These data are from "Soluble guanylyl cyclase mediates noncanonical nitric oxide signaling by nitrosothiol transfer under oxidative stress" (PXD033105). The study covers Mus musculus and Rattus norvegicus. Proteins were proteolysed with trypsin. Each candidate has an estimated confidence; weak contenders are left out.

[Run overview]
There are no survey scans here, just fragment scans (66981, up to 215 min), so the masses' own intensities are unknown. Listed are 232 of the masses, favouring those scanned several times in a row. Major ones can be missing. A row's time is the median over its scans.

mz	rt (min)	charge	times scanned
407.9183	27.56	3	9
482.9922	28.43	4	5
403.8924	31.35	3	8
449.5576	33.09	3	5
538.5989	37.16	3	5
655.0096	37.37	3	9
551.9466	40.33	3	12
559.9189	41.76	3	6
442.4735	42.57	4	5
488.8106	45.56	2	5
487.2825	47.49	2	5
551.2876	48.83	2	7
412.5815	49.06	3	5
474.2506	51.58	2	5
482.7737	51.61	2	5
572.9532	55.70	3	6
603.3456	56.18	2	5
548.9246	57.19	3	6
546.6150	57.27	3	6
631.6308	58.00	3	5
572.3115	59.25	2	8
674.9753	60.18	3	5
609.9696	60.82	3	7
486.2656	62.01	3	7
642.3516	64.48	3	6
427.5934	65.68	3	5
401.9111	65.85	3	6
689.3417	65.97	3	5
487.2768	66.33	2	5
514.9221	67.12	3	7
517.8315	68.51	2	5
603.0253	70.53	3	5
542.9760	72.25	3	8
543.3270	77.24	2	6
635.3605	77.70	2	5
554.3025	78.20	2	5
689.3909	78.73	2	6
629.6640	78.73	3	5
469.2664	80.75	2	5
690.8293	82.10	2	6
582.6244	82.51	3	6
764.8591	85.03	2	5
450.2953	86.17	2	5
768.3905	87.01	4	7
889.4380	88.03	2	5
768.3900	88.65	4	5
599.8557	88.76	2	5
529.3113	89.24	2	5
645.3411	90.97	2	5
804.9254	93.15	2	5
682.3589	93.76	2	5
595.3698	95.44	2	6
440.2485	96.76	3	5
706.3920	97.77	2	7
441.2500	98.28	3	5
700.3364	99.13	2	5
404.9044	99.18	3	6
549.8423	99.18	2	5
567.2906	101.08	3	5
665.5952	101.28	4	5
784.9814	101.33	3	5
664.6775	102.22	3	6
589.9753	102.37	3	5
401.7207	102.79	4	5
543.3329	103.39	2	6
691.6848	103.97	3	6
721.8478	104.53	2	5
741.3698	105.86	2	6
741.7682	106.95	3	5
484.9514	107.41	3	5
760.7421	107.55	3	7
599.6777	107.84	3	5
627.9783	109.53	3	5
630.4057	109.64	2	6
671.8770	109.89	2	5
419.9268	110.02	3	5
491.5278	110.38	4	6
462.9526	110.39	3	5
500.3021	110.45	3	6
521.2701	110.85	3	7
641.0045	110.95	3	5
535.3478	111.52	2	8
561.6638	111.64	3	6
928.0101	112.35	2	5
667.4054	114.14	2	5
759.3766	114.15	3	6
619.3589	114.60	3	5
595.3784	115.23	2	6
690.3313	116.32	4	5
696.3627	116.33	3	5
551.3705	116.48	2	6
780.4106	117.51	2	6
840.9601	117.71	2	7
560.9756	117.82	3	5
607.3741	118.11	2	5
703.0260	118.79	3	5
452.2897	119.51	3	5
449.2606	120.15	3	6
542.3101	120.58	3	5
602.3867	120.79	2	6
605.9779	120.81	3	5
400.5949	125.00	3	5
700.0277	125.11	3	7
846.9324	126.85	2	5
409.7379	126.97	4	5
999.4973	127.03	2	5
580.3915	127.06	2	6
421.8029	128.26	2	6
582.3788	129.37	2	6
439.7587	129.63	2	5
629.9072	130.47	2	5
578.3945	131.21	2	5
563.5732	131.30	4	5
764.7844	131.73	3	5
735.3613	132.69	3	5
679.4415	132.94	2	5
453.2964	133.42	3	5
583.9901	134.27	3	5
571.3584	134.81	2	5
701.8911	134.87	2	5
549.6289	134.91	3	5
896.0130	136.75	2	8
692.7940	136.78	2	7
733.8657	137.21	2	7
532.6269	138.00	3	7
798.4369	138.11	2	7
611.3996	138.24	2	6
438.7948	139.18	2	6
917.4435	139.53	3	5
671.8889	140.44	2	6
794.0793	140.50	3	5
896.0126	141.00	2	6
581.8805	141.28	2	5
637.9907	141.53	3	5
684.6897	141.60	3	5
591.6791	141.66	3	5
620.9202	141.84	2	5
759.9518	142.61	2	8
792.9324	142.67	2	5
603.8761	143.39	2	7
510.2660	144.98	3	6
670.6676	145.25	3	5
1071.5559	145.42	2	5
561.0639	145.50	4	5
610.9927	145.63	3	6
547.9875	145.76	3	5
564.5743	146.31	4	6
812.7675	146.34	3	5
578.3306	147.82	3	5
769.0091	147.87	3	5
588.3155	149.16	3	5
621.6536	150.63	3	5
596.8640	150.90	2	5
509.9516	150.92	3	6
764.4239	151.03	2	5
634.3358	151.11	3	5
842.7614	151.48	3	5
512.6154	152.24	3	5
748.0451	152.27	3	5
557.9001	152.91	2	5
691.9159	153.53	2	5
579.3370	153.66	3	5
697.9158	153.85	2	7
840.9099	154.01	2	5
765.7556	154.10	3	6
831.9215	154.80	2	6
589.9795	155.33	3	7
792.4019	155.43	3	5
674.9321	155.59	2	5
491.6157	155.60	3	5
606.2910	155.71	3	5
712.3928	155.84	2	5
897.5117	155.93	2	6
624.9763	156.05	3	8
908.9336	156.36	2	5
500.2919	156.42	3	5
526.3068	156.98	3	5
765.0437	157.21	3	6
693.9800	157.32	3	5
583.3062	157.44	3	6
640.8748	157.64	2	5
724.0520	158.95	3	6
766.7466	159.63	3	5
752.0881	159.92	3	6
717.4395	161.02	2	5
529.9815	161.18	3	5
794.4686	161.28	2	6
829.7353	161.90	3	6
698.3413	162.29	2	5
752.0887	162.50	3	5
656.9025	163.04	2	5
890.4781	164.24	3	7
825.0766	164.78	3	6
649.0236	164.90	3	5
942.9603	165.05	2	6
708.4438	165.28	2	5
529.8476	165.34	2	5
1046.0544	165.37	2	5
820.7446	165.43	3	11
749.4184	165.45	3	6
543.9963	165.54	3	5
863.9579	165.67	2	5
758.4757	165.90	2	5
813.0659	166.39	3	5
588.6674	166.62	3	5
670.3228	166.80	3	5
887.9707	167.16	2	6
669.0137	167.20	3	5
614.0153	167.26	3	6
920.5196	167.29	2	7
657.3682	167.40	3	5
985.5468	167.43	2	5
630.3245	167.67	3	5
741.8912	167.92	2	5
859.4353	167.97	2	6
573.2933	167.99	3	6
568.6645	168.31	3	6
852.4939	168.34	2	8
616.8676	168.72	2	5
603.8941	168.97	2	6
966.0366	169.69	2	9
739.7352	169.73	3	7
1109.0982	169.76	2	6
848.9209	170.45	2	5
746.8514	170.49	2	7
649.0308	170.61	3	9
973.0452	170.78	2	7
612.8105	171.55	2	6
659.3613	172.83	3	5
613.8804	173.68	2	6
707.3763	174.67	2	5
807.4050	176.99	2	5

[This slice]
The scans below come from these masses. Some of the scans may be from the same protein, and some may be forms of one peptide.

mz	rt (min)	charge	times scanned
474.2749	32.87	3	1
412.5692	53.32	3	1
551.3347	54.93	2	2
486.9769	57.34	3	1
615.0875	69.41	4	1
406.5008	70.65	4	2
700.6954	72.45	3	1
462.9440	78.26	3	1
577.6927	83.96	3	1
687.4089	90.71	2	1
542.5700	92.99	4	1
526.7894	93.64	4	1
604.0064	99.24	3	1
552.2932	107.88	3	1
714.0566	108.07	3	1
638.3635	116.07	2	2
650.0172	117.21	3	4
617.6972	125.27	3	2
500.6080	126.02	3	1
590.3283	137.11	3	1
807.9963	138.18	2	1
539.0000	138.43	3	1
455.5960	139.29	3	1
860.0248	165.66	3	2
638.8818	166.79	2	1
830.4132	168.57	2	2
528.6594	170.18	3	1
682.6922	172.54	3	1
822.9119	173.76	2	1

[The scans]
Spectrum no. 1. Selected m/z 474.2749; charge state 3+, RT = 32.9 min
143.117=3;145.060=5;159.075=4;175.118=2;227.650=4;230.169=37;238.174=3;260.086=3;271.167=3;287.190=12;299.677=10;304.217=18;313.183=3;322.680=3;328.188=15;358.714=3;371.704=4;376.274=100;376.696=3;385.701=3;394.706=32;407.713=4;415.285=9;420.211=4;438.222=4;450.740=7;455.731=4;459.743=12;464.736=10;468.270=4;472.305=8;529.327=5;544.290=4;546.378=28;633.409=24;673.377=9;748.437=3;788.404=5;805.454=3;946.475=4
Match: GK(tmt)GGSGDSAVK(tmt)
Chance of being right: 0.99
Fragment annotation: 376.27 is y(1), 238.17 is y(2)^2, 546.38 is y(3), 633.41 is y(4), 748.44 is y(5), 805.45 is y(6), 415.29 is b(2), 472.31 is b(3), 529.33 is b(4), 673.38 is b(6), 788.40 is b(7), 394.71 is b(7)^2, 438.22 is b(8)^2, 946.48 is b(9), 227.65 is b(3)-H2O^2, 299.68 is b(5)-H2O^2, 328.19 is b(6)-H2O^2, 385.70 is b(7)-H2O^2, 464.74 is b(9)-H2O^2, 468.27 is precursor-H2O^3, 145.06 is internal GS, 159.08 is internal SA, 260.09 is internal SGD, 230.17 is cleaved tag

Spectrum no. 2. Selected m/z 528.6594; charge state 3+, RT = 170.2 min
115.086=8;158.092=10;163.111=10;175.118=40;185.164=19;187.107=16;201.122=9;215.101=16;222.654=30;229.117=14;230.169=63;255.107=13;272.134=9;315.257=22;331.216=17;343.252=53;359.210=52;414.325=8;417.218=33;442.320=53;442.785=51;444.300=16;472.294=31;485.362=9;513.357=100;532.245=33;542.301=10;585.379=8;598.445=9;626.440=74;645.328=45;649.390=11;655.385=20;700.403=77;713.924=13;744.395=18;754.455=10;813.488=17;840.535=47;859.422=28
Match: (tmt)-EIIDLVLDRIR
Chance of being right: 0.99
Fragment annotation: 175.12 is y(1), 444.30 is y(3), 222.65 is y(3)^2, 442.79 is y(7)^2, 359.21 is b(1), 472.29 is b(2), 585.38 is b(3), 700.40 is b(4), 813.49 is b(5), 158.09 is y(1)-NH3, 542.30 is y(4)-NH3, 655.39 is y(5)-NH3, 754.46 is y(6)-NH3, 331.22 is a(1), 230.17 is cleaved tag
Likely co-fragmented peptide: (tmt)-LVAIVDVIDQNR, charge 3, m/z 528.65; its peaks: 417.22 is y(3), 442.32 is b(2), 513.36 is b(3), 532.25 is y(4), 626.44 is b(4), 645.33 is y(5), 744.40 is y(6), 840.54 is b(6), 859.42 is y(7)

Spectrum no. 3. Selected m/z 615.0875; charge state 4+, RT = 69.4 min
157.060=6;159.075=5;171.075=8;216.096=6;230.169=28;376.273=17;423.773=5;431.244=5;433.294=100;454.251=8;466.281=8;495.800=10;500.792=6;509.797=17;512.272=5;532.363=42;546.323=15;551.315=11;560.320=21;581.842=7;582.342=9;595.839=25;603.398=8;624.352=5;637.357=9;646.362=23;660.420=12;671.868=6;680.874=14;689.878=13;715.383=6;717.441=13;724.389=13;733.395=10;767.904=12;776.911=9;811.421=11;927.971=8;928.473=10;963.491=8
Match: (tmt)-K(tmt)EGTGSTATSSSSTGGAVGK(tmt)
Chance of being right: 0.99
Fragment annotation: 376.27 is y(1), 433.29 is y(2), 532.36 is y(3), 603.40 is y(4), 660.42 is y(5), 717.44 is y(6), 466.28 is b(5)^2, 509.80 is b(6)^2, 560.32 is b(7)^2, 595.84 is b(8)^2, 646.36 is b(9)^2, 689.88 is b(10)^2, 733.40 is b(11)^2, 776.91 is b(12)^2, 927.97 is b(16)^2, 963.49 is b(17)^2, 500.79 is b(6)-H2O^2, 551.32 is b(7)-H2O^2, 637.36 is b(9)-H2O^2, 680.87 is b(10)-H2O^2, 724.39 is b(11)-H2O^2, 767.90 is b(12)-H2O^2, 811.42 is b(13)-H2O^2, 159.08 is internal GT, 216.10 is internal GTG, 230.17 is cleaved tag, 928.47 is b(16)^2 iso1

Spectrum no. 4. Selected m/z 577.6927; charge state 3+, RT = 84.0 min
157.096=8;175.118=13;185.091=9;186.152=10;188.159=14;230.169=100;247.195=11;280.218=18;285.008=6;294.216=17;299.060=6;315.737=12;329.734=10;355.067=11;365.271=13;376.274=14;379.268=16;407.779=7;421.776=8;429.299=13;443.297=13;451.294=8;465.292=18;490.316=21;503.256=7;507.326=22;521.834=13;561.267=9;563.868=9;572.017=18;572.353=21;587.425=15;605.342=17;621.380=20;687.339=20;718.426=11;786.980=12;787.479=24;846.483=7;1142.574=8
Match: (tmt)-K(tmt)AVQQLDNK(tmt)
Chance of being right: 0.99
Fragment annotation: 376.27 is y(1), 490.32 is y(2), 605.34 is y(3), 718.43 is y(4), 846.48 is y(5), 587.43 is b(1), 294.22 is b(1)^2, 329.73 is b(2)^2, 379.27 is b(3)^2, 443.30 is b(4)^2, 507.33 is b(5)^2, 563.87 is b(6)^2, 621.38 is b(7)^2, 572.02 is precursor-NH3^3, 230.17 is cleaved tag, 572.35 is precursor-NH3^3 iso1

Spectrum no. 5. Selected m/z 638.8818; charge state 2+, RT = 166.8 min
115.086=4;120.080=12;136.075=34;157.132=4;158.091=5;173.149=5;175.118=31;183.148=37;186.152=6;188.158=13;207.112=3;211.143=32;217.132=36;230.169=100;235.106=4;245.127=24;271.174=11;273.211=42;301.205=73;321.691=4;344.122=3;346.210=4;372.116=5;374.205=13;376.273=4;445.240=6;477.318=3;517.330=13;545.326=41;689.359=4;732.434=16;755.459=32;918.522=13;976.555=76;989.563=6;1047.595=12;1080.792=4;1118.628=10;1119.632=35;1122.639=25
Match: (tmt)-APFPLYALR
Chance of being right: 0.99
Fragment annotation: 175.12 is y(1), 732.43 is y(6), 976.56 is y(8), 301.21 is b(1), 545.33 is b(3), 755.46 is b(5), 918.52 is b(6), 989.56 is b(7), 158.09 is y(1)-NH3, 271.17 is y(2)-NH3, 273.21 is a(1), 517.33 is a(3), 183.15 is internal PL-CO, 207.11 is internal YA-CO, 211.14 is internal PL, 217.13 is internal PF-CO, 235.11 is internal YA, 245.13 is internal PF, 374.21 is internal PLY, 445.24 is internal PLYA, 689.36 is internal PFPLYA, 120.08 is imm F, 136.08 is imm Y, 230.17 is cleaved tag

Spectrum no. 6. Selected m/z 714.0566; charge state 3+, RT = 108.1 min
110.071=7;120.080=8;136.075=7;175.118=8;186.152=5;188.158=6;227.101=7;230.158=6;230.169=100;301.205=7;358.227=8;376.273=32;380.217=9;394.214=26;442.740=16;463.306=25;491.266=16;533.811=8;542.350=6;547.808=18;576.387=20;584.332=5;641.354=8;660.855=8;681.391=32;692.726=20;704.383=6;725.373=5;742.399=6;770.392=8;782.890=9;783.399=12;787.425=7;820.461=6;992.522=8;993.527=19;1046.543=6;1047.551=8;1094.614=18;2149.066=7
Match: (tmt)-QSRGEPPLPEEDLSK(tmt)
Chance of being right: 0.99
Fragment annotation: 376.27 is y(1), 463.31 is y(2), 576.39 is y(3), 820.46 is y(5), 1046.54 is y(7), 358.23 is b(1), 787.43 is b(5), 394.21 is b(5)^2, 442.74 is b(6)^2, 491.27 is b(7)^2, 1094.61 is b(8), 547.81 is b(8)^2, 660.86 is b(10)^2, 725.37 is b(11)^2, 782.89 is b(12)^2, 584.33 is b(3)-NH3, 641.35 is b(4)-NH3, 770.39 is b(5)-NH3, 227.10 is internal EP, 230.17 is cleaved tag, 783.40 is b(12)^2 iso1

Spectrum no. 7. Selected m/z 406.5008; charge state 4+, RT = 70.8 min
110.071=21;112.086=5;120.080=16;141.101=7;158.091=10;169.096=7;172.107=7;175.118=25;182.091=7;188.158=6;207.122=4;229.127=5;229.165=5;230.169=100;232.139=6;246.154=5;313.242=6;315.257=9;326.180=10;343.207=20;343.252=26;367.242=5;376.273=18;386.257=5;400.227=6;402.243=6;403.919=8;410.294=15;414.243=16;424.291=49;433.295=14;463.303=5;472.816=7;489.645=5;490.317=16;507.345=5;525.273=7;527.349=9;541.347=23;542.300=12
Match: (tmt)-LFK(tmt)PHQAPAR
Chance of being right: 0.99
Fragment annotation: 175.12 is y(1), 246.15 is y(2), 343.21 is y(3), 172.11 is y(3)^2, 414.24 is y(4), 542.30 is y(5), 343.25 is b(1), 490.32 is b(2), 424.29 is b(3)^2, 472.82 is b(4)^2, 541.35 is b(5)^2, 403.92 is b(6)^3, 158.09 is y(1)-NH3, 229.13 is y(2)-NH3, 326.18 is y(3)-NH3, 525.27 is y(5)-NH3, 315.26 is a(1), 402.24 is precursor-NH3^4, 141.10 is internal AP-CO, 169.10 is internal AP, 110.07 is imm H, 112.09 is imm R-NH3, 120.08 is imm F, 230.17 is cleaved tag

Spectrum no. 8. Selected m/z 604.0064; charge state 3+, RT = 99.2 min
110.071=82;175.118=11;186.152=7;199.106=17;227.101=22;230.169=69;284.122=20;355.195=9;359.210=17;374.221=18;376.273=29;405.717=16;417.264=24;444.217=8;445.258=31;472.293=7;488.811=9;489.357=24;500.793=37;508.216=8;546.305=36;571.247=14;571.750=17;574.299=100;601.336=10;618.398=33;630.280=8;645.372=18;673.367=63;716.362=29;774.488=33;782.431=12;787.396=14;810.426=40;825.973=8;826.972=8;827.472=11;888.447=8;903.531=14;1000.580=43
Match: (tmt)-SGAEVHPEGVELK(tmt)
Chance of being right: 0.99
Fragment annotation: 376.27 is y(1), 489.36 is y(2), 618.40 is y(3), 774.49 is y(5), 903.53 is y(6), 1000.58 is y(7), 500.79 is y(7)^2, 374.22 is b(2), 445.26 is b(3), 574.30 is b(4), 673.37 is b(5), 810.43 is b(6), 405.72 is b(6)^2, 417.26 is a(3), 546.31 is a(4), 645.37 is a(5), 782.43 is a(6), 199.11 is internal PE-CO, 227.10 is internal PE, 284.12 is internal PEG, 110.07 is imm H, 230.17 is cleaved tag

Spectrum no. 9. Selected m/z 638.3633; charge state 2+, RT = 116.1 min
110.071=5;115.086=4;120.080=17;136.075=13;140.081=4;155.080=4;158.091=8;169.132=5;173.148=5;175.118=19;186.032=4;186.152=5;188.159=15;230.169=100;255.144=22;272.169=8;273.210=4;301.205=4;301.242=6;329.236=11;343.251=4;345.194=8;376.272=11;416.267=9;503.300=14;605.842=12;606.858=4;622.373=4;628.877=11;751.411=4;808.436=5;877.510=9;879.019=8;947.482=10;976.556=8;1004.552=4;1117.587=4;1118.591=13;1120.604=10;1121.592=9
Match: (tmt)-VSSFTGPVPR
Chance of being right: 0.99
Fragment annotation: 175.12 is y(1), 272.17 is y(2), 947.48 is y(9), 329.24 is b(1), 416.27 is b(2), 503.30 is b(3), 751.41 is b(5), 808.44 is b(6), 1004.55 is b(8), 158.09 is y(1)-NH3, 255.14 is y(2)-NH3, 301.24 is a(1), 976.56 is a(8), 120.08 is imm F, 230.17 is cleaved tag

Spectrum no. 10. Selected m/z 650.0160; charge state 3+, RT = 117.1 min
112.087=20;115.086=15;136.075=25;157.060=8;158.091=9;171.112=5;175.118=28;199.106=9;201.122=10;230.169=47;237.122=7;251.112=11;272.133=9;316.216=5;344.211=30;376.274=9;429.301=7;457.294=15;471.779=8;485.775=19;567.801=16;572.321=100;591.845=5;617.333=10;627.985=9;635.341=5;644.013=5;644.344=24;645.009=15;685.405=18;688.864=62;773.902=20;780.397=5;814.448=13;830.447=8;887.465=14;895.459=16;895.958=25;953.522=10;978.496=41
Match: (tmt)-NLDIERPTYTNLNR
Chance of being right: 0.99
Fragment annotation: 175.12 is y(1), 617.33 is y(5), 780.40 is y(6), 978.50 is y(8), 567.80 is y(9)^2, 688.86 is y(11)^2, 344.21 is b(1), 457.29 is b(2), 572.32 is b(3), 685.41 is b(4), 814.45 is b(5), 485.78 is b(6)^2, 773.90 is b(11)^2, 830.45 is b(12)^2, 887.47 is b(13)^2, 158.09 is y(1)-NH3, 272.13 is y(2)-NH3, 953.52 is b(6)-NH3, 316.22 is a(1), 429.30 is a(2), 644.01 is precursor-H2O^3, 644.34 is precursor-NH3^3, 171.11 is internal PT-CO, 199.11 is internal PT, 112.09 is imm R-NH3, 136.08 is imm Y, 230.17 is cleaved tag

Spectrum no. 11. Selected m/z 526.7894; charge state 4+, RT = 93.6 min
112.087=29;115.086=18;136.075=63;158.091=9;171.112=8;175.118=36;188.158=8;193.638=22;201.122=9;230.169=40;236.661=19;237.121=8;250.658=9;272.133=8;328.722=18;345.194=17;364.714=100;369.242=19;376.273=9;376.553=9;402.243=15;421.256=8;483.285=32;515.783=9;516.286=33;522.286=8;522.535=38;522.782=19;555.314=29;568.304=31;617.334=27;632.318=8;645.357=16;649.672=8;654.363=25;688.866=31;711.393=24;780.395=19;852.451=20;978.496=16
Compared with scan 10, this peptide measures about 156.10 Da heavier. Shared peaks include scan 10's y(1), y(5), y(6), y(8) and y(11)^2.
Match: (tmt)-RNLDIERPTYTNLNR
Chance of being right: 0.99
Fragment annotation: 175.12 is y(1), 402.24 is y(3), 516.29 is y(4), 617.33 is y(5), 780.40 is y(6), 978.50 is y(8), 632.32 is y(10)^2, 688.87 is y(11)^2, 193.64 is b(1)^2, 250.66 is b(2)^2, 364.71 is b(4)^2, 421.26 is b(5)^2, 568.30 is b(12)^3, 158.09 is y(1)-NH3, 272.13 is y(2)-NH3, 483.29 is b(2)-NH3, 711.39 is b(4)-NH3, 555.31 is b(7)-NH3^2, 654.36 is b(9)-NH3^2, 522.29 is precursor-H2O^4, 522.54 is precursor-NH3^4, 112.09 is imm R-NH3, 136.08 is imm Y, 230.17 is cleaved tag, 522.78 is precursor-NH3^4 iso1

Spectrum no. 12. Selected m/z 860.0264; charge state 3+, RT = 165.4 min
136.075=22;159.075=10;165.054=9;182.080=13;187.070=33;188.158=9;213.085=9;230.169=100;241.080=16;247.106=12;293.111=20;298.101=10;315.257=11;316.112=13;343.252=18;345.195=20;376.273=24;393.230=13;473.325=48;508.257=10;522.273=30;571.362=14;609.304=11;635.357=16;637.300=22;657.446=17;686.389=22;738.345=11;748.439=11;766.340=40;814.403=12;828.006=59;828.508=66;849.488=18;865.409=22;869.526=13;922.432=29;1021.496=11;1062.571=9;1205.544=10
Match: (tmt)-DYEEVGVDSVEGEGEEEGEEY
Chance of being right: 0.90
Fragment annotation: 182.08 is y(1), 345.20 is b(1), 508.26 is b(2), 637.30 is b(3), 766.34 is b(4), 865.41 is b(5), 922.43 is b(6), 1021.50 is b(7), 293.11 is y(2)-H2O, 1205.54 is b(9)-H2O, 609.30 is a(3), 738.35 is a(4), 298.10 is internal EGE-H2O, 316.11 is internal EGE, 136.08 is imm Y, 230.17 is cleaved tag

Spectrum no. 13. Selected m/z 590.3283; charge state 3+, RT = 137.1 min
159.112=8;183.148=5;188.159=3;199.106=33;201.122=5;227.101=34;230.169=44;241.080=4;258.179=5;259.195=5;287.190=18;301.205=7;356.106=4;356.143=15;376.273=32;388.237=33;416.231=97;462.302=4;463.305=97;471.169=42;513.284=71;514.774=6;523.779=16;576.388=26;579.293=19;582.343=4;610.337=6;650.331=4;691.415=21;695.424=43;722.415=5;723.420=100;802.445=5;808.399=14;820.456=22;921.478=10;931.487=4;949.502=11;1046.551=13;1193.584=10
Compared with scan 6, this peptide measures about 371.18 Da lighter. Recurring here: scan 6's y(1), y(2), y(3), y(5) and y(7). Moved by the same mass: scan 6's b(5) to 416.23 (b(2) here), b(8) to 723.42 (b(5) here).
Match: (tmt)-GEPPLPEEDLSK(tmt)
Chance of being right: 0.99
Fragment annotation: 376.27 is y(1), 463.31 is y(2), 576.39 is y(3), 691.42 is y(4), 820.46 is y(5), 1046.55 is y(7), 523.78 is y(7)^2, 287.19 is b(1), 416.23 is b(2), 513.28 is b(3), 610.34 is b(4), 723.42 is b(5), 1193.58 is b(9), 802.45 is y(5)-H2O, 931.49 is y(6)-H2O, 514.77 is y(7)-H2O^2, 259.20 is a(1), 388.24 is a(2), 582.34 is a(4), 695.42 is a(5), 199.11 is internal EP-CO, 201.12 is internal LS, 227.10 is internal EP, 356.14 is internal PEE, 471.17 is internal PEED, 230.17 is cleaved tag

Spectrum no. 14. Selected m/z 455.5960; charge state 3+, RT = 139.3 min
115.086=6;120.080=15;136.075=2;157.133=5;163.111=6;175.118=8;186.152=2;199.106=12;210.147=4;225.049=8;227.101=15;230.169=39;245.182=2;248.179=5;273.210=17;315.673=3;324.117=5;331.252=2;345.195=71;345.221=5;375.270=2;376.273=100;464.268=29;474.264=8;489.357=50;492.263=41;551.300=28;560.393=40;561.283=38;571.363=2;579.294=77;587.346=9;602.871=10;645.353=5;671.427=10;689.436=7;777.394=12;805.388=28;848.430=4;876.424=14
Match: (tmt)-DFSPEALK(tmt)
Chance of being right: 0.99
Fragment annotation: 376.27 is y(1), 489.36 is y(2), 245.18 is y(2)^2, 560.39 is y(3), 689.44 is y(4), 345.22 is y(4)^2, 345.20 is b(1), 492.26 is b(2), 579.29 is b(3), 805.39 is b(5), 876.42 is b(6), 671.43 is y(4)-H2O, 561.28 is b(3)-H2O, 464.27 is a(2), 551.30 is a(3), 777.39 is a(5), 848.43 is a(6), 199.11 is internal PE-CO, 227.10 is internal PE, 120.08 is imm F, 230.17 is cleaved tag

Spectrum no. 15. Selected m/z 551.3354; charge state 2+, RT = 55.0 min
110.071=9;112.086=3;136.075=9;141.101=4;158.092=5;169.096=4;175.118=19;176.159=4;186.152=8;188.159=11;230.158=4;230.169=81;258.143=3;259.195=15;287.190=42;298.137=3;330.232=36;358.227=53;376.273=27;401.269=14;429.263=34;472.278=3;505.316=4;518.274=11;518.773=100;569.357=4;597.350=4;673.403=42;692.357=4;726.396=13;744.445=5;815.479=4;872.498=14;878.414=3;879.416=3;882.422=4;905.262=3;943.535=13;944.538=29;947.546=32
Match: (tmt)-GAAPAEK(tmt)
Chance of being right: 0.99
Fragment annotation: 376.27 is y(1), 505.32 is y(2), 673.40 is y(4), 744.45 is y(5), 815.48 is y(6), 287.19 is b(1), 358.23 is b(2), 429.26 is b(3), 597.35 is b(5), 726.40 is b(6), 259.20 is a(1), 330.23 is a(2), 401.27 is a(3), 569.36 is a(5), 141.10 is internal AP-CO, 169.10 is internal AP, 298.14 is internal PAE, 230.17 is cleaved tag

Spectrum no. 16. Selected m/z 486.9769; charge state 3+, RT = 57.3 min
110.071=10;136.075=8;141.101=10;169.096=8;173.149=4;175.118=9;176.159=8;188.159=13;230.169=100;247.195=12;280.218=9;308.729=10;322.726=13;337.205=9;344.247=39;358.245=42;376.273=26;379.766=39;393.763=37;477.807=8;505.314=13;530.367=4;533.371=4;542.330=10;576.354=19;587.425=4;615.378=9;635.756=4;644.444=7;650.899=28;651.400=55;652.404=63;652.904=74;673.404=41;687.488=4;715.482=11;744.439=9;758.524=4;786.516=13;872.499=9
Relative to scan 15, this peptide measures about 357.25 Da heavier. The peaks in common include that scan's y(1), y(2), y(4) and y(5). Shifted by that mass: scan 15's b(1) to 644.44 (b(2) here), b(2) to 715.48 (b(3) here), b(3) to 786.52 (b(4) here).
Match: (tmt)-K(tmt)GAAPAEK(tmt)
Chance of being right: 0.99
Fragment annotation: 376.27 is y(1), 505.31 is y(2), 576.35 is y(3), 673.40 is y(4), 337.21 is y(4)^2, 744.44 is y(5), 872.50 is y(7), 587.43 is b(1), 644.44 is b(2), 322.73 is b(2)^2, 715.48 is b(3), 358.25 is b(3)^2, 786.52 is b(4), 393.76 is b(4)^2, 477.81 is b(6)^2, 542.33 is b(7)^2, 687.49 is a(3), 758.52 is a(4), 230.17 is cleaved tag

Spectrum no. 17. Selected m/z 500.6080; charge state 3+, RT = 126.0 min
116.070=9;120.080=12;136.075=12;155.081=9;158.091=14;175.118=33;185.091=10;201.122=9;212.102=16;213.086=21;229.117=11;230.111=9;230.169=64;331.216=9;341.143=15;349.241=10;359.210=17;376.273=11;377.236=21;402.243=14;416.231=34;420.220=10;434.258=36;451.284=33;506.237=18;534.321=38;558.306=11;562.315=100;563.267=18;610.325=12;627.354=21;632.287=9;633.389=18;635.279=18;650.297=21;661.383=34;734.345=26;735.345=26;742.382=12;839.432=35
Match: (tmt)-FGQVPDQPGGLR
Chance of being right: 0.99
Fragment annotation: 175.12 is y(1), 402.24 is y(4), 627.35 is y(6), 742.38 is y(7), 839.43 is y(8), 420.22 is y(8)^2, 377.24 is b(1), 434.26 is b(2), 562.32 is b(3), 661.38 is b(4), 158.09 is y(1)-NH3, 610.33 is y(6)-NH3, 349.24 is a(1), 534.32 is a(3), 633.39 is a(4), 155.08 is internal PG, 185.09 is internal PD-CO, 212.10 is internal PGG, 213.09 is internal PD, 341.14 is internal PDQ, 120.08 is imm F, 230.17 is cleaved tag
Likely co-fragmented peptide: (tmt)-EGM(ox)SIVEAMER, charge 3, m/z 499.58; its peaks: 416.23 is b(2), 506.24 is y(4), 563.27 is b(3), 635.28 is y(5), 650.30 is b(4), 734.35 is y(6)

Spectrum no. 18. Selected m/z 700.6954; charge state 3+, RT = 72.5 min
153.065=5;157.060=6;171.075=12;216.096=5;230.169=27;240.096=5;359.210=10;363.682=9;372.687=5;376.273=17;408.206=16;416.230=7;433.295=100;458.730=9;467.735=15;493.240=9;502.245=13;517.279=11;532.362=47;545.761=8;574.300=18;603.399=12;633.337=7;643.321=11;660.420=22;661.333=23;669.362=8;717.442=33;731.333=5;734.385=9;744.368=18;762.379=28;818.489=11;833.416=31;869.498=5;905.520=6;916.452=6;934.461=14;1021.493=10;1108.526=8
Compared with scan 3, the neutral mass is about 357.26 Da lighter. Recurring here: that scan's y(1), y(2), y(3), y(4), y(5) and y(6).
Match: (tmt)-EGTGSTATSSSSTGGAVGK(tmt)
Chance of being right: 0.99
Fragment annotation: 376.27 is y(1), 433.30 is y(2), 532.36 is y(3), 603.40 is y(4), 660.42 is y(5), 717.44 is y(6), 818.49 is y(7), 905.52 is y(8), 359.21 is b(1), 416.23 is b(2), 517.28 is b(3), 574.30 is b(4), 661.33 is b(5), 762.38 is b(6), 833.42 is b(7), 934.46 is b(8), 1021.49 is b(9), 1108.53 is b(10), 643.32 is b(5)-H2O, 744.37 is b(6)-H2O, 916.45 is b(8)-H2O, 633.34 is a(5), 734.39 is a(6), 216.10 is internal GTG, 230.17 is cleaved tag

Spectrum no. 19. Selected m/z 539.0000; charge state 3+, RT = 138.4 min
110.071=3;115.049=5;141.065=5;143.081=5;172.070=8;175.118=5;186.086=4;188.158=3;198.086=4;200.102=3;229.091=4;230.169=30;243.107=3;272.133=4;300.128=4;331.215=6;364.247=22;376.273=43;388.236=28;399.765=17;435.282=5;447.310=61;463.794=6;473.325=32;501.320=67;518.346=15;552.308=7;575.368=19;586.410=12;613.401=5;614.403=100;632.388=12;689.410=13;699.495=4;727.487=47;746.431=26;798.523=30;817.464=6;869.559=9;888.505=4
Match: (tmt)-TGLLIAAGGGGAAK(tmt)
Chance of being right: 0.99
Fragment annotation: 376.27 is y(1), 447.31 is y(2), 518.35 is y(3), 575.37 is y(4), 632.39 is y(5), 689.41 is y(6), 746.43 is y(7), 817.46 is y(8), 888.51 is y(9), 331.22 is b(1), 388.24 is b(2), 501.32 is b(3), 614.40 is b(4), 727.49 is b(5), 798.52 is b(6), 869.56 is b(7), 473.33 is a(3), 586.41 is a(4), 699.50 is a(5), 115.05 is internal GG, 143.08 is internal AA, 172.07 is internal GGG, 186.09 is internal AGG, 200.10 is internal AAG, 229.09 is internal GGGG, 243.11 is internal AGGG, 230.17 is cleaved tag

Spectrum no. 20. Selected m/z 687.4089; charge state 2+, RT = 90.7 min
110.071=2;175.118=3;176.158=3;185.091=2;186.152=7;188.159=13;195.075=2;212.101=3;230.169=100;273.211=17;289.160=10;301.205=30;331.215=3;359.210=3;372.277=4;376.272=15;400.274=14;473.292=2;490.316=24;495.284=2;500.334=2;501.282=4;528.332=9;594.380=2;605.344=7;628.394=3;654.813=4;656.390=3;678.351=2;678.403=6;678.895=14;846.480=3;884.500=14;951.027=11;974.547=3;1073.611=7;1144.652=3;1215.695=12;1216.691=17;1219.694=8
Against scan 4, this peptide measures about 357.25 Da lighter. Shared peaks include scan 4's y(1), y(2), y(3) and y(5).
Match: (tmt)-AVQQLDNK(tmt)
Chance of being right: 0.99
Fragment annotation: 376.27 is y(1), 490.32 is y(2), 605.34 is y(3), 846.48 is y(5), 974.55 is y(6), 1073.61 is y(7), 301.21 is b(1), 400.27 is b(2), 528.33 is b(3), 656.39 is b(4), 884.50 is b(6), 473.29 is y(2)-NH3, 273.21 is a(1), 372.28 is a(2), 500.33 is a(3), 628.39 is a(4), 678.40 is precursor-H2O^2, 678.90 is precursor-NH3^2, 230.17 is cleaved tag

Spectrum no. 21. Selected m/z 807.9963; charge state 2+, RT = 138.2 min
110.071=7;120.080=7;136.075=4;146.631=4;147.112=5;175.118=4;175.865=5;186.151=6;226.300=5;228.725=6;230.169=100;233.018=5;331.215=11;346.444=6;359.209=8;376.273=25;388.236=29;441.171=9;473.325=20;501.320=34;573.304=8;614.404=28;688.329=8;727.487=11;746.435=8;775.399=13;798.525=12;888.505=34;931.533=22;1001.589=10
The same neutral mass as scan 19, at another charge and at about the same time. Shared peaks include scan 19's b(2), b(3), b(4), b(5), b(6), y(1), y(7) and y(9).
Match: (tmt)-TGLLIAAGGGGAAK(tmt)
Chance of being right: 0.99
Fragment annotation: 376.27 is y(1), 746.44 is y(7), 888.51 is y(9), 1001.59 is y(10), 331.22 is b(1), 388.24 is b(2), 501.32 is b(3), 614.40 is b(4), 727.49 is b(5), 798.53 is b(6), 473.33 is a(3), 230.17 is cleaved tag

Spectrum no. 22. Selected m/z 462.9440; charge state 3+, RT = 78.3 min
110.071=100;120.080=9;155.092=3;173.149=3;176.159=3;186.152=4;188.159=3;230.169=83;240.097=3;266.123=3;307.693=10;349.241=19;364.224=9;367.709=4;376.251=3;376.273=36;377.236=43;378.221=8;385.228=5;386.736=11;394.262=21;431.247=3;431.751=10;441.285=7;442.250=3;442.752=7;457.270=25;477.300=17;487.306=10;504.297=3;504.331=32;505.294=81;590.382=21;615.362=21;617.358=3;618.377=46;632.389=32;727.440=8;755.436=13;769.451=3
Match: (tmt)-FQIHQQK(tmt)
Chance of being right: 0.99
Fragment annotation: 376.27 is y(1), 504.33 is y(2), 632.39 is y(3), 769.45 is y(4), 385.23 is y(4)^2, 377.24 is b(1), 505.29 is b(2), 618.38 is b(3), 755.44 is b(4), 378.22 is b(4)^2, 442.25 is b(5)^2, 487.31 is y(2)-NH3, 615.36 is y(3)-NH3, 349.24 is a(1), 477.30 is a(2), 590.38 is a(3), 727.44 is a(4), 457.27 is precursor-NH3^3, 266.12 is internal HQ, 110.07 is imm H, 120.08 is imm F, 230.17 is cleaved tag

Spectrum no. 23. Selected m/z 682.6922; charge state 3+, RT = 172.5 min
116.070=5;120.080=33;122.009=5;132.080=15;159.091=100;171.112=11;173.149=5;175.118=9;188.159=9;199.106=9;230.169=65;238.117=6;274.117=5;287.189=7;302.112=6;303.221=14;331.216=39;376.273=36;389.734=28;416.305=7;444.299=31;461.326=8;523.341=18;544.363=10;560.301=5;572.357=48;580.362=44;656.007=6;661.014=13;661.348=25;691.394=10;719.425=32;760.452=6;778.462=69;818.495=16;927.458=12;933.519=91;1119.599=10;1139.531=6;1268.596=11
Match: (tmt)-TIQFVDWC(mmts)PTGFK(tmt)
Chance of being right: 0.90
Fragment annotation: 376.27 is y(1), 523.34 is y(2), 580.36 is y(3), 778.46 is y(5), 389.73 is y(5)^2, 927.46 is y(6), 331.22 is b(1), 444.30 is b(2), 572.36 is b(3), 719.43 is b(4), 818.50 is b(5), 933.52 is b(6), 1119.60 is b(7), 1268.60 is b(8), 760.45 is y(5)-H2O, 303.22 is a(1), 416.31 is a(2), 544.36 is a(3), 171.11 is internal PT-CO, 199.11 is internal PT, 274.12 is internal DW-CO, 302.11 is internal DW, 120.08 is imm F, 159.09 is imm W, 230.17 is cleaved tag

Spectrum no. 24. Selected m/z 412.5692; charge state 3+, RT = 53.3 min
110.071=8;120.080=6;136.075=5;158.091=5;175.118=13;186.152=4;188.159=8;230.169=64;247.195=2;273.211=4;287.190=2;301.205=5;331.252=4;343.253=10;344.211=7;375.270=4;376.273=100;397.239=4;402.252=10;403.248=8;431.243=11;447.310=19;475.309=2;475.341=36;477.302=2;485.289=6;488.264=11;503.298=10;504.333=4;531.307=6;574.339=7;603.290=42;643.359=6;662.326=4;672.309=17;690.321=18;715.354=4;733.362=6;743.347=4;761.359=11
Relative to scan 1, this peptide measures about 185.12 Da lighter. The peaks in common include that scan's y(1). Moved by the same mass: that scan's b(3) to 287.19 (b(1) here), b(4) to 344.21 (b(2) here), b(6) to 488.26 (b(4) here), b(7) to 603.29 (b(5) here), b(9) to 761.36 (b(7) here).
Match: (tmt)-GGSGDSAVK(tmt)
Chance of being right: 0.99
Fragment annotation: 376.27 is y(1), 475.34 is y(2), 287.19 is b(1), 344.21 is b(2), 431.24 is b(3), 488.26 is b(4), 603.29 is b(5), 690.32 is b(6), 761.36 is b(7), 672.31 is b(6)-H2O, 743.35 is b(7)-H2O, 403.25 is a(3), 662.33 is a(6), 733.36 is a(7), 230.17 is cleaved tag

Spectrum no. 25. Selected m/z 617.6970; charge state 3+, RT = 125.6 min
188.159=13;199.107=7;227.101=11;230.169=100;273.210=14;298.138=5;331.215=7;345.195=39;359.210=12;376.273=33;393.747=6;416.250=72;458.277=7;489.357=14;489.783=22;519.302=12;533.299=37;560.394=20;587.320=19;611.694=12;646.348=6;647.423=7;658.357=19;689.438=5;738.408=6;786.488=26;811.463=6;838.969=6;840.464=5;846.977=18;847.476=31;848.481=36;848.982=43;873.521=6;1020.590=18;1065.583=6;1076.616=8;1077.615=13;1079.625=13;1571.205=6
Relative to scan 14, this peptide measures about 486.30 Da heavier. Recurring here: scan 14's y(1), y(2), y(3) and y(4). Shifted by that mass: scan 14's b(3) to 1065.58 (b(5) here).
Match: (tmt)-EK(tmt)DFSPEALK(tmt)
Chance of being right: 0.99
Fragment annotation: 376.27 is y(1), 489.36 is y(2), 560.39 is y(3), 689.44 is y(4), 786.49 is y(5), 393.75 is y(5)^2, 873.52 is y(6), 1020.59 is y(7), 359.21 is b(1), 416.25 is b(3)^2, 489.78 is b(4)^2, 1065.58 is b(5), 533.30 is b(5)^2, 646.35 is b(7)^2, 738.41 is b(9)^2, 331.22 is a(1), 611.69 is precursor-H2O^3, 199.11 is internal PE-CO, 227.10 is internal PE, 298.14 is internal PEA, 230.17 is cleaved tag

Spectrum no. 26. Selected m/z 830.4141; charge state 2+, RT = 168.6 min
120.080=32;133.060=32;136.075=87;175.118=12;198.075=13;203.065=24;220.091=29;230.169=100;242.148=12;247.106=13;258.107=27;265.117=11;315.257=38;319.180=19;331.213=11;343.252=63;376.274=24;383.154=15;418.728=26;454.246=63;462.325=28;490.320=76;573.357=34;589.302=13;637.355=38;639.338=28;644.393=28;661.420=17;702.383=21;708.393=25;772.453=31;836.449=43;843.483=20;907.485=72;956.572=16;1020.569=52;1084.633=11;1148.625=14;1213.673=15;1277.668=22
Match: (tmt)-LFM(ox)AQALQEYSN
Chance of being right: 0.99
Fragment annotation: 133.06 is y(1), 220.09 is y(2), 383.15 is y(3), 343.25 is b(1), 490.32 is b(2), 637.36 is b(3), 708.39 is b(4), 836.45 is b(5), 907.49 is b(6), 1020.57 is b(7), 1148.63 is b(8), 1277.67 is b(9), 203.07 is y(2)-NH3, 573.36 is b(3)-CH4SO, 644.39 is b(4)-CH4SO, 772.45 is b(5)-CH4SO, 843.48 is b(6)-CH4SO, 956.57 is b(7)-CH4SO, 1084.63 is b(8)-CH4SO, 1213.67 is b(9)-CH4SO, 315.26 is a(1), 462.33 is a(2), 242.15 is internal LQ, 258.11 is internal QE, 120.08 is imm F, 136.08 is imm Y, 230.17 is cleaved tag

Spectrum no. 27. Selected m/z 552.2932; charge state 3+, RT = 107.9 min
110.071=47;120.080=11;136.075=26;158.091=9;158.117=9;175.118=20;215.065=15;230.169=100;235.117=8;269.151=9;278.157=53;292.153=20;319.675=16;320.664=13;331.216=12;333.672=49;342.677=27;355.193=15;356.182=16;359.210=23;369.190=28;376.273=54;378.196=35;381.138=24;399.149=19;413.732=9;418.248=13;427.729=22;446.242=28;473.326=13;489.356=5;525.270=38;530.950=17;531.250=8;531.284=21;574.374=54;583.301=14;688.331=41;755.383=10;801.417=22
Match: (tmt)-ESHTAVIYC(mmts)K(tmt)
Chance of being right: 0.99
Fragment annotation: 376.27 is y(1), 525.27 is y(2), 688.33 is y(3), 801.42 is y(4), 359.21 is b(1), 446.24 is b(2), 583.30 is b(3), 292.15 is b(3)^2, 342.68 is b(4)^2, 755.38 is b(5), 378.20 is b(5)^2, 427.73 is b(6)^2, 333.67 is b(4)-H2O^2, 369.19 is b(5)-H2O^2, 331.22 is a(1), 418.25 is a(2), 110.07 is imm H, 136.08 is imm Y, 230.17 is cleaved tag

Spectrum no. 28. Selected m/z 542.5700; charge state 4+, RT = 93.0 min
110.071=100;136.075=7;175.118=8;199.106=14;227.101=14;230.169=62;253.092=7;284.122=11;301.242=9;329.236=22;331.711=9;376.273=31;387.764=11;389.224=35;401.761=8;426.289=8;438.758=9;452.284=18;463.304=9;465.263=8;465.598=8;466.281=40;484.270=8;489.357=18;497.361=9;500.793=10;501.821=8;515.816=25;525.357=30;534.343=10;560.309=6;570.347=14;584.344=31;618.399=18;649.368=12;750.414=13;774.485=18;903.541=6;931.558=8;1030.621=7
Compared with scan 8, this peptide measures about 357.25 Da heavier. The peaks in common include scan 8's y(1), y(2), y(3), y(5) and y(7)^2. Moved by the same mass, divided by the ion's charge: that scan's b(4) to 931.56 (b(5) here), b(5) to 1030.62 (b(6) here), b(6)^2 to 584.34 (b(7)^2 here).
Match: (tmt)-K(tmt)SGAEVHPEGVELK(tmt)
Chance of being right: 0.99
Fragment annotation: 376.27 is y(1), 489.36 is y(2), 618.40 is y(3), 774.49 is y(5), 500.79 is y(7)^2, 401.76 is b(4)^2, 931.56 is b(5), 466.28 is b(5)^2, 1030.62 is b(6), 515.82 is b(6)^2, 584.34 is b(7)^2, 465.26 is b(9)^3, 484.27 is b(10)^3, 560.31 is b(12)^3, 199.11 is internal PE-CO, 227.10 is internal PE, 284.12 is internal PEG, 110.07 is imm H, 230.17 is cleaved tag, 465.60 is b(9)^3 iso1

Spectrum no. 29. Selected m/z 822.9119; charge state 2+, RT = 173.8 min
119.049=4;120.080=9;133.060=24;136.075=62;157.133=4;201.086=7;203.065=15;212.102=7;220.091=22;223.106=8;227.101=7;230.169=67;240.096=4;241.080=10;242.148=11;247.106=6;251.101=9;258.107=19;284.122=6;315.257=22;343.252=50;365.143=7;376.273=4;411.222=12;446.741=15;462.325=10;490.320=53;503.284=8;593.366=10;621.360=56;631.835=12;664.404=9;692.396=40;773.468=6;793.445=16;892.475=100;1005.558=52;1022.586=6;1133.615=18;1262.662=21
Compared with scan 26, the neutral mass is about 15.00 Da lighter. Recurring here: that scan's b(1), b(2), y(1) and y(2). Moved by the same mass: that scan's b(6) to 892.48, b(7) to 1005.56, b(8) to 1133.62, b(9) to 1262.66.
Match: (tmt)-LFMAQ(deam)ALQEYSN
Chance of being right: 0.90
Fragment annotation: 133.06 is y(1), 220.09 is y(2), 343.25 is b(1), 490.32 is b(2), 621.36 is b(3), 692.40 is b(4), 892.48 is b(6), 1005.56 is b(7), 1133.62 is b(8), 1262.66 is b(9), 203.07 is y(2)-NH3, 365.14 is y(3)-H2O, 315.26 is a(1), 462.33 is a(2), 593.37 is a(3), 664.40 is a(4), 201.09 is internal AQ(deam), 223.11 is internal YS-CO, 240.10 is internal QE-H2O, 242.15 is internal LQ, 251.10 is internal YS, 258.11 is internal QE, 120.08 is imm F, 136.08 is imm Y, 230.17 is cleaved tag

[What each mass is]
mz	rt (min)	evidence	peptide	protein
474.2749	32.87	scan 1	GK(tmt)GGSGDSAVK(tmt)	Eif3h
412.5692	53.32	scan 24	(tmt)-GGSGDSAVK(tmt)	Eif3h
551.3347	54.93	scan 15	(tmt)-GAAPAEK(tmt)	Preb
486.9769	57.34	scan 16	(tmt)-K(tmt)GAAPAEK(tmt)	Preb
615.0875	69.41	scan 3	(tmt)-K(tmt)EGTGSTATSSSSTGGAVGK(tmt)	Eif3h
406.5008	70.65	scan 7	(tmt)-LFK(tmt)PHQAPAR	Eif3h
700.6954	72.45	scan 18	(tmt)-EGTGSTATSSSSTGGAVGK(tmt)	Eif3h
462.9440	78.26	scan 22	(tmt)-FQIHQQK(tmt)	Preb
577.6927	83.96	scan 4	(tmt)-K(tmt)AVQQLDNK(tmt)	UPF0729 protein C18orf32 homolog (B1WC88)
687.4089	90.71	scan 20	(tmt)-AVQQLDNK(tmt)	UPF0729 protein C18orf32 homolog (B1WC88)
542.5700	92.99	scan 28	(tmt)-K(tmt)SGAEVHPEGVELK(tmt)	Preb
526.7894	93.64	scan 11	(tmt)-RNLDIERPTYTNLNR	Tuba1a (or a close relative)
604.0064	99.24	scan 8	(tmt)-SGAEVHPEGVELK(tmt)	Preb
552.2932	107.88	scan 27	(tmt)-ESHTAVIYC(mmts)K(tmt)	Hcfc2
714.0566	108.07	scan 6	(tmt)-QSRGEPPLPEEDLSK(tmt)	Eif3h
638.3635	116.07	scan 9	(tmt)-VSSFTGPVPR	Hcfc2
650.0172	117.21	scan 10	(tmt)-NLDIERPTYTNLNR	Tuba1a (or a close relative)
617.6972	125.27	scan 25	(tmt)-EK(tmt)DFSPEALK(tmt)	Eif3h
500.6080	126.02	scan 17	(tmt)-FGQVPDQPGGLR	Preb
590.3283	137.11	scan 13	(tmt)-GEPPLPEEDLSK(tmt)	Eif3h
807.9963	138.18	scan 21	(tmt)-TGLLIAAGGGGAAK(tmt)	Preb
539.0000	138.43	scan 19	(tmt)-TGLLIAAGGGGAAK(tmt)	Preb
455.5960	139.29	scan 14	(tmt)-DFSPEALK(tmt)	Eif3h
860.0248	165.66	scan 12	(tmt)-DYEEVGVDSVEGEGEEEGEEY	Tuba1a (or a close relative)
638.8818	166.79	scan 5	(tmt)-APFPLYALR	Preb
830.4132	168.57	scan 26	(tmt)-LFM(ox)AQALQEYSN	Eif3h
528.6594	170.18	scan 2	(tmt)-EIIDLVLDRIR	Tuba1a (or a close relative)
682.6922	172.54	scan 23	(tmt)-TIQFVDWC(mmts)PTGFK(tmt)	Tuba1a (or a close relative)
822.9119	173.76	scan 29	(tmt)-LFMAQ(deam)ALQEYSN	Eif3h

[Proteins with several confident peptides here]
- Scans 1, 3, 6, 7, 13, 14, 18, 24, 25, 26 and 29: 10 peptides of Eukaryotic translation initiation factor 3 subunit H (Eif3h, Q6P9U8, Rattus norvegicus). These scans cover residues 5-24, 27-37, 179-188, 289-313 and 341-352 of its 352 residues.
- Scans 2, 10, 11, 12 and 23: 5 peptides of Tubulin alpha-1A chain (Tuba1a, P68370, Rattus norvegicus). These scans cover residues 113-123, 215-229, 340-352 and 431-451 of its 451 residues. Each could also come from a close relative.
- Scans 4 and 20: 2 peptides of UPF0729 protein C18orf32 homolog (B1WC88, Rattus norvegicus). These scans cover residues 35-43 of its 72 residues.
- Scans 5, 8, 15, 16, 17, 19, 21, 22 and 28: 8 peptides of Guanine nucleotide-exchange factor SEC12 (Preb, Q9WTV0, Rattus norvegicus). These scans cover residues 12-20, 25-38, 95-101, 119-140 and 252-263 of its 417 residues.
- Scans 9 and 27: 2 peptides of Host cell factor 2 (Hcfc2, Q5RKG2, Rattus norvegicus). These scans cover residues 12-21 and 191-200 of its 723 residues.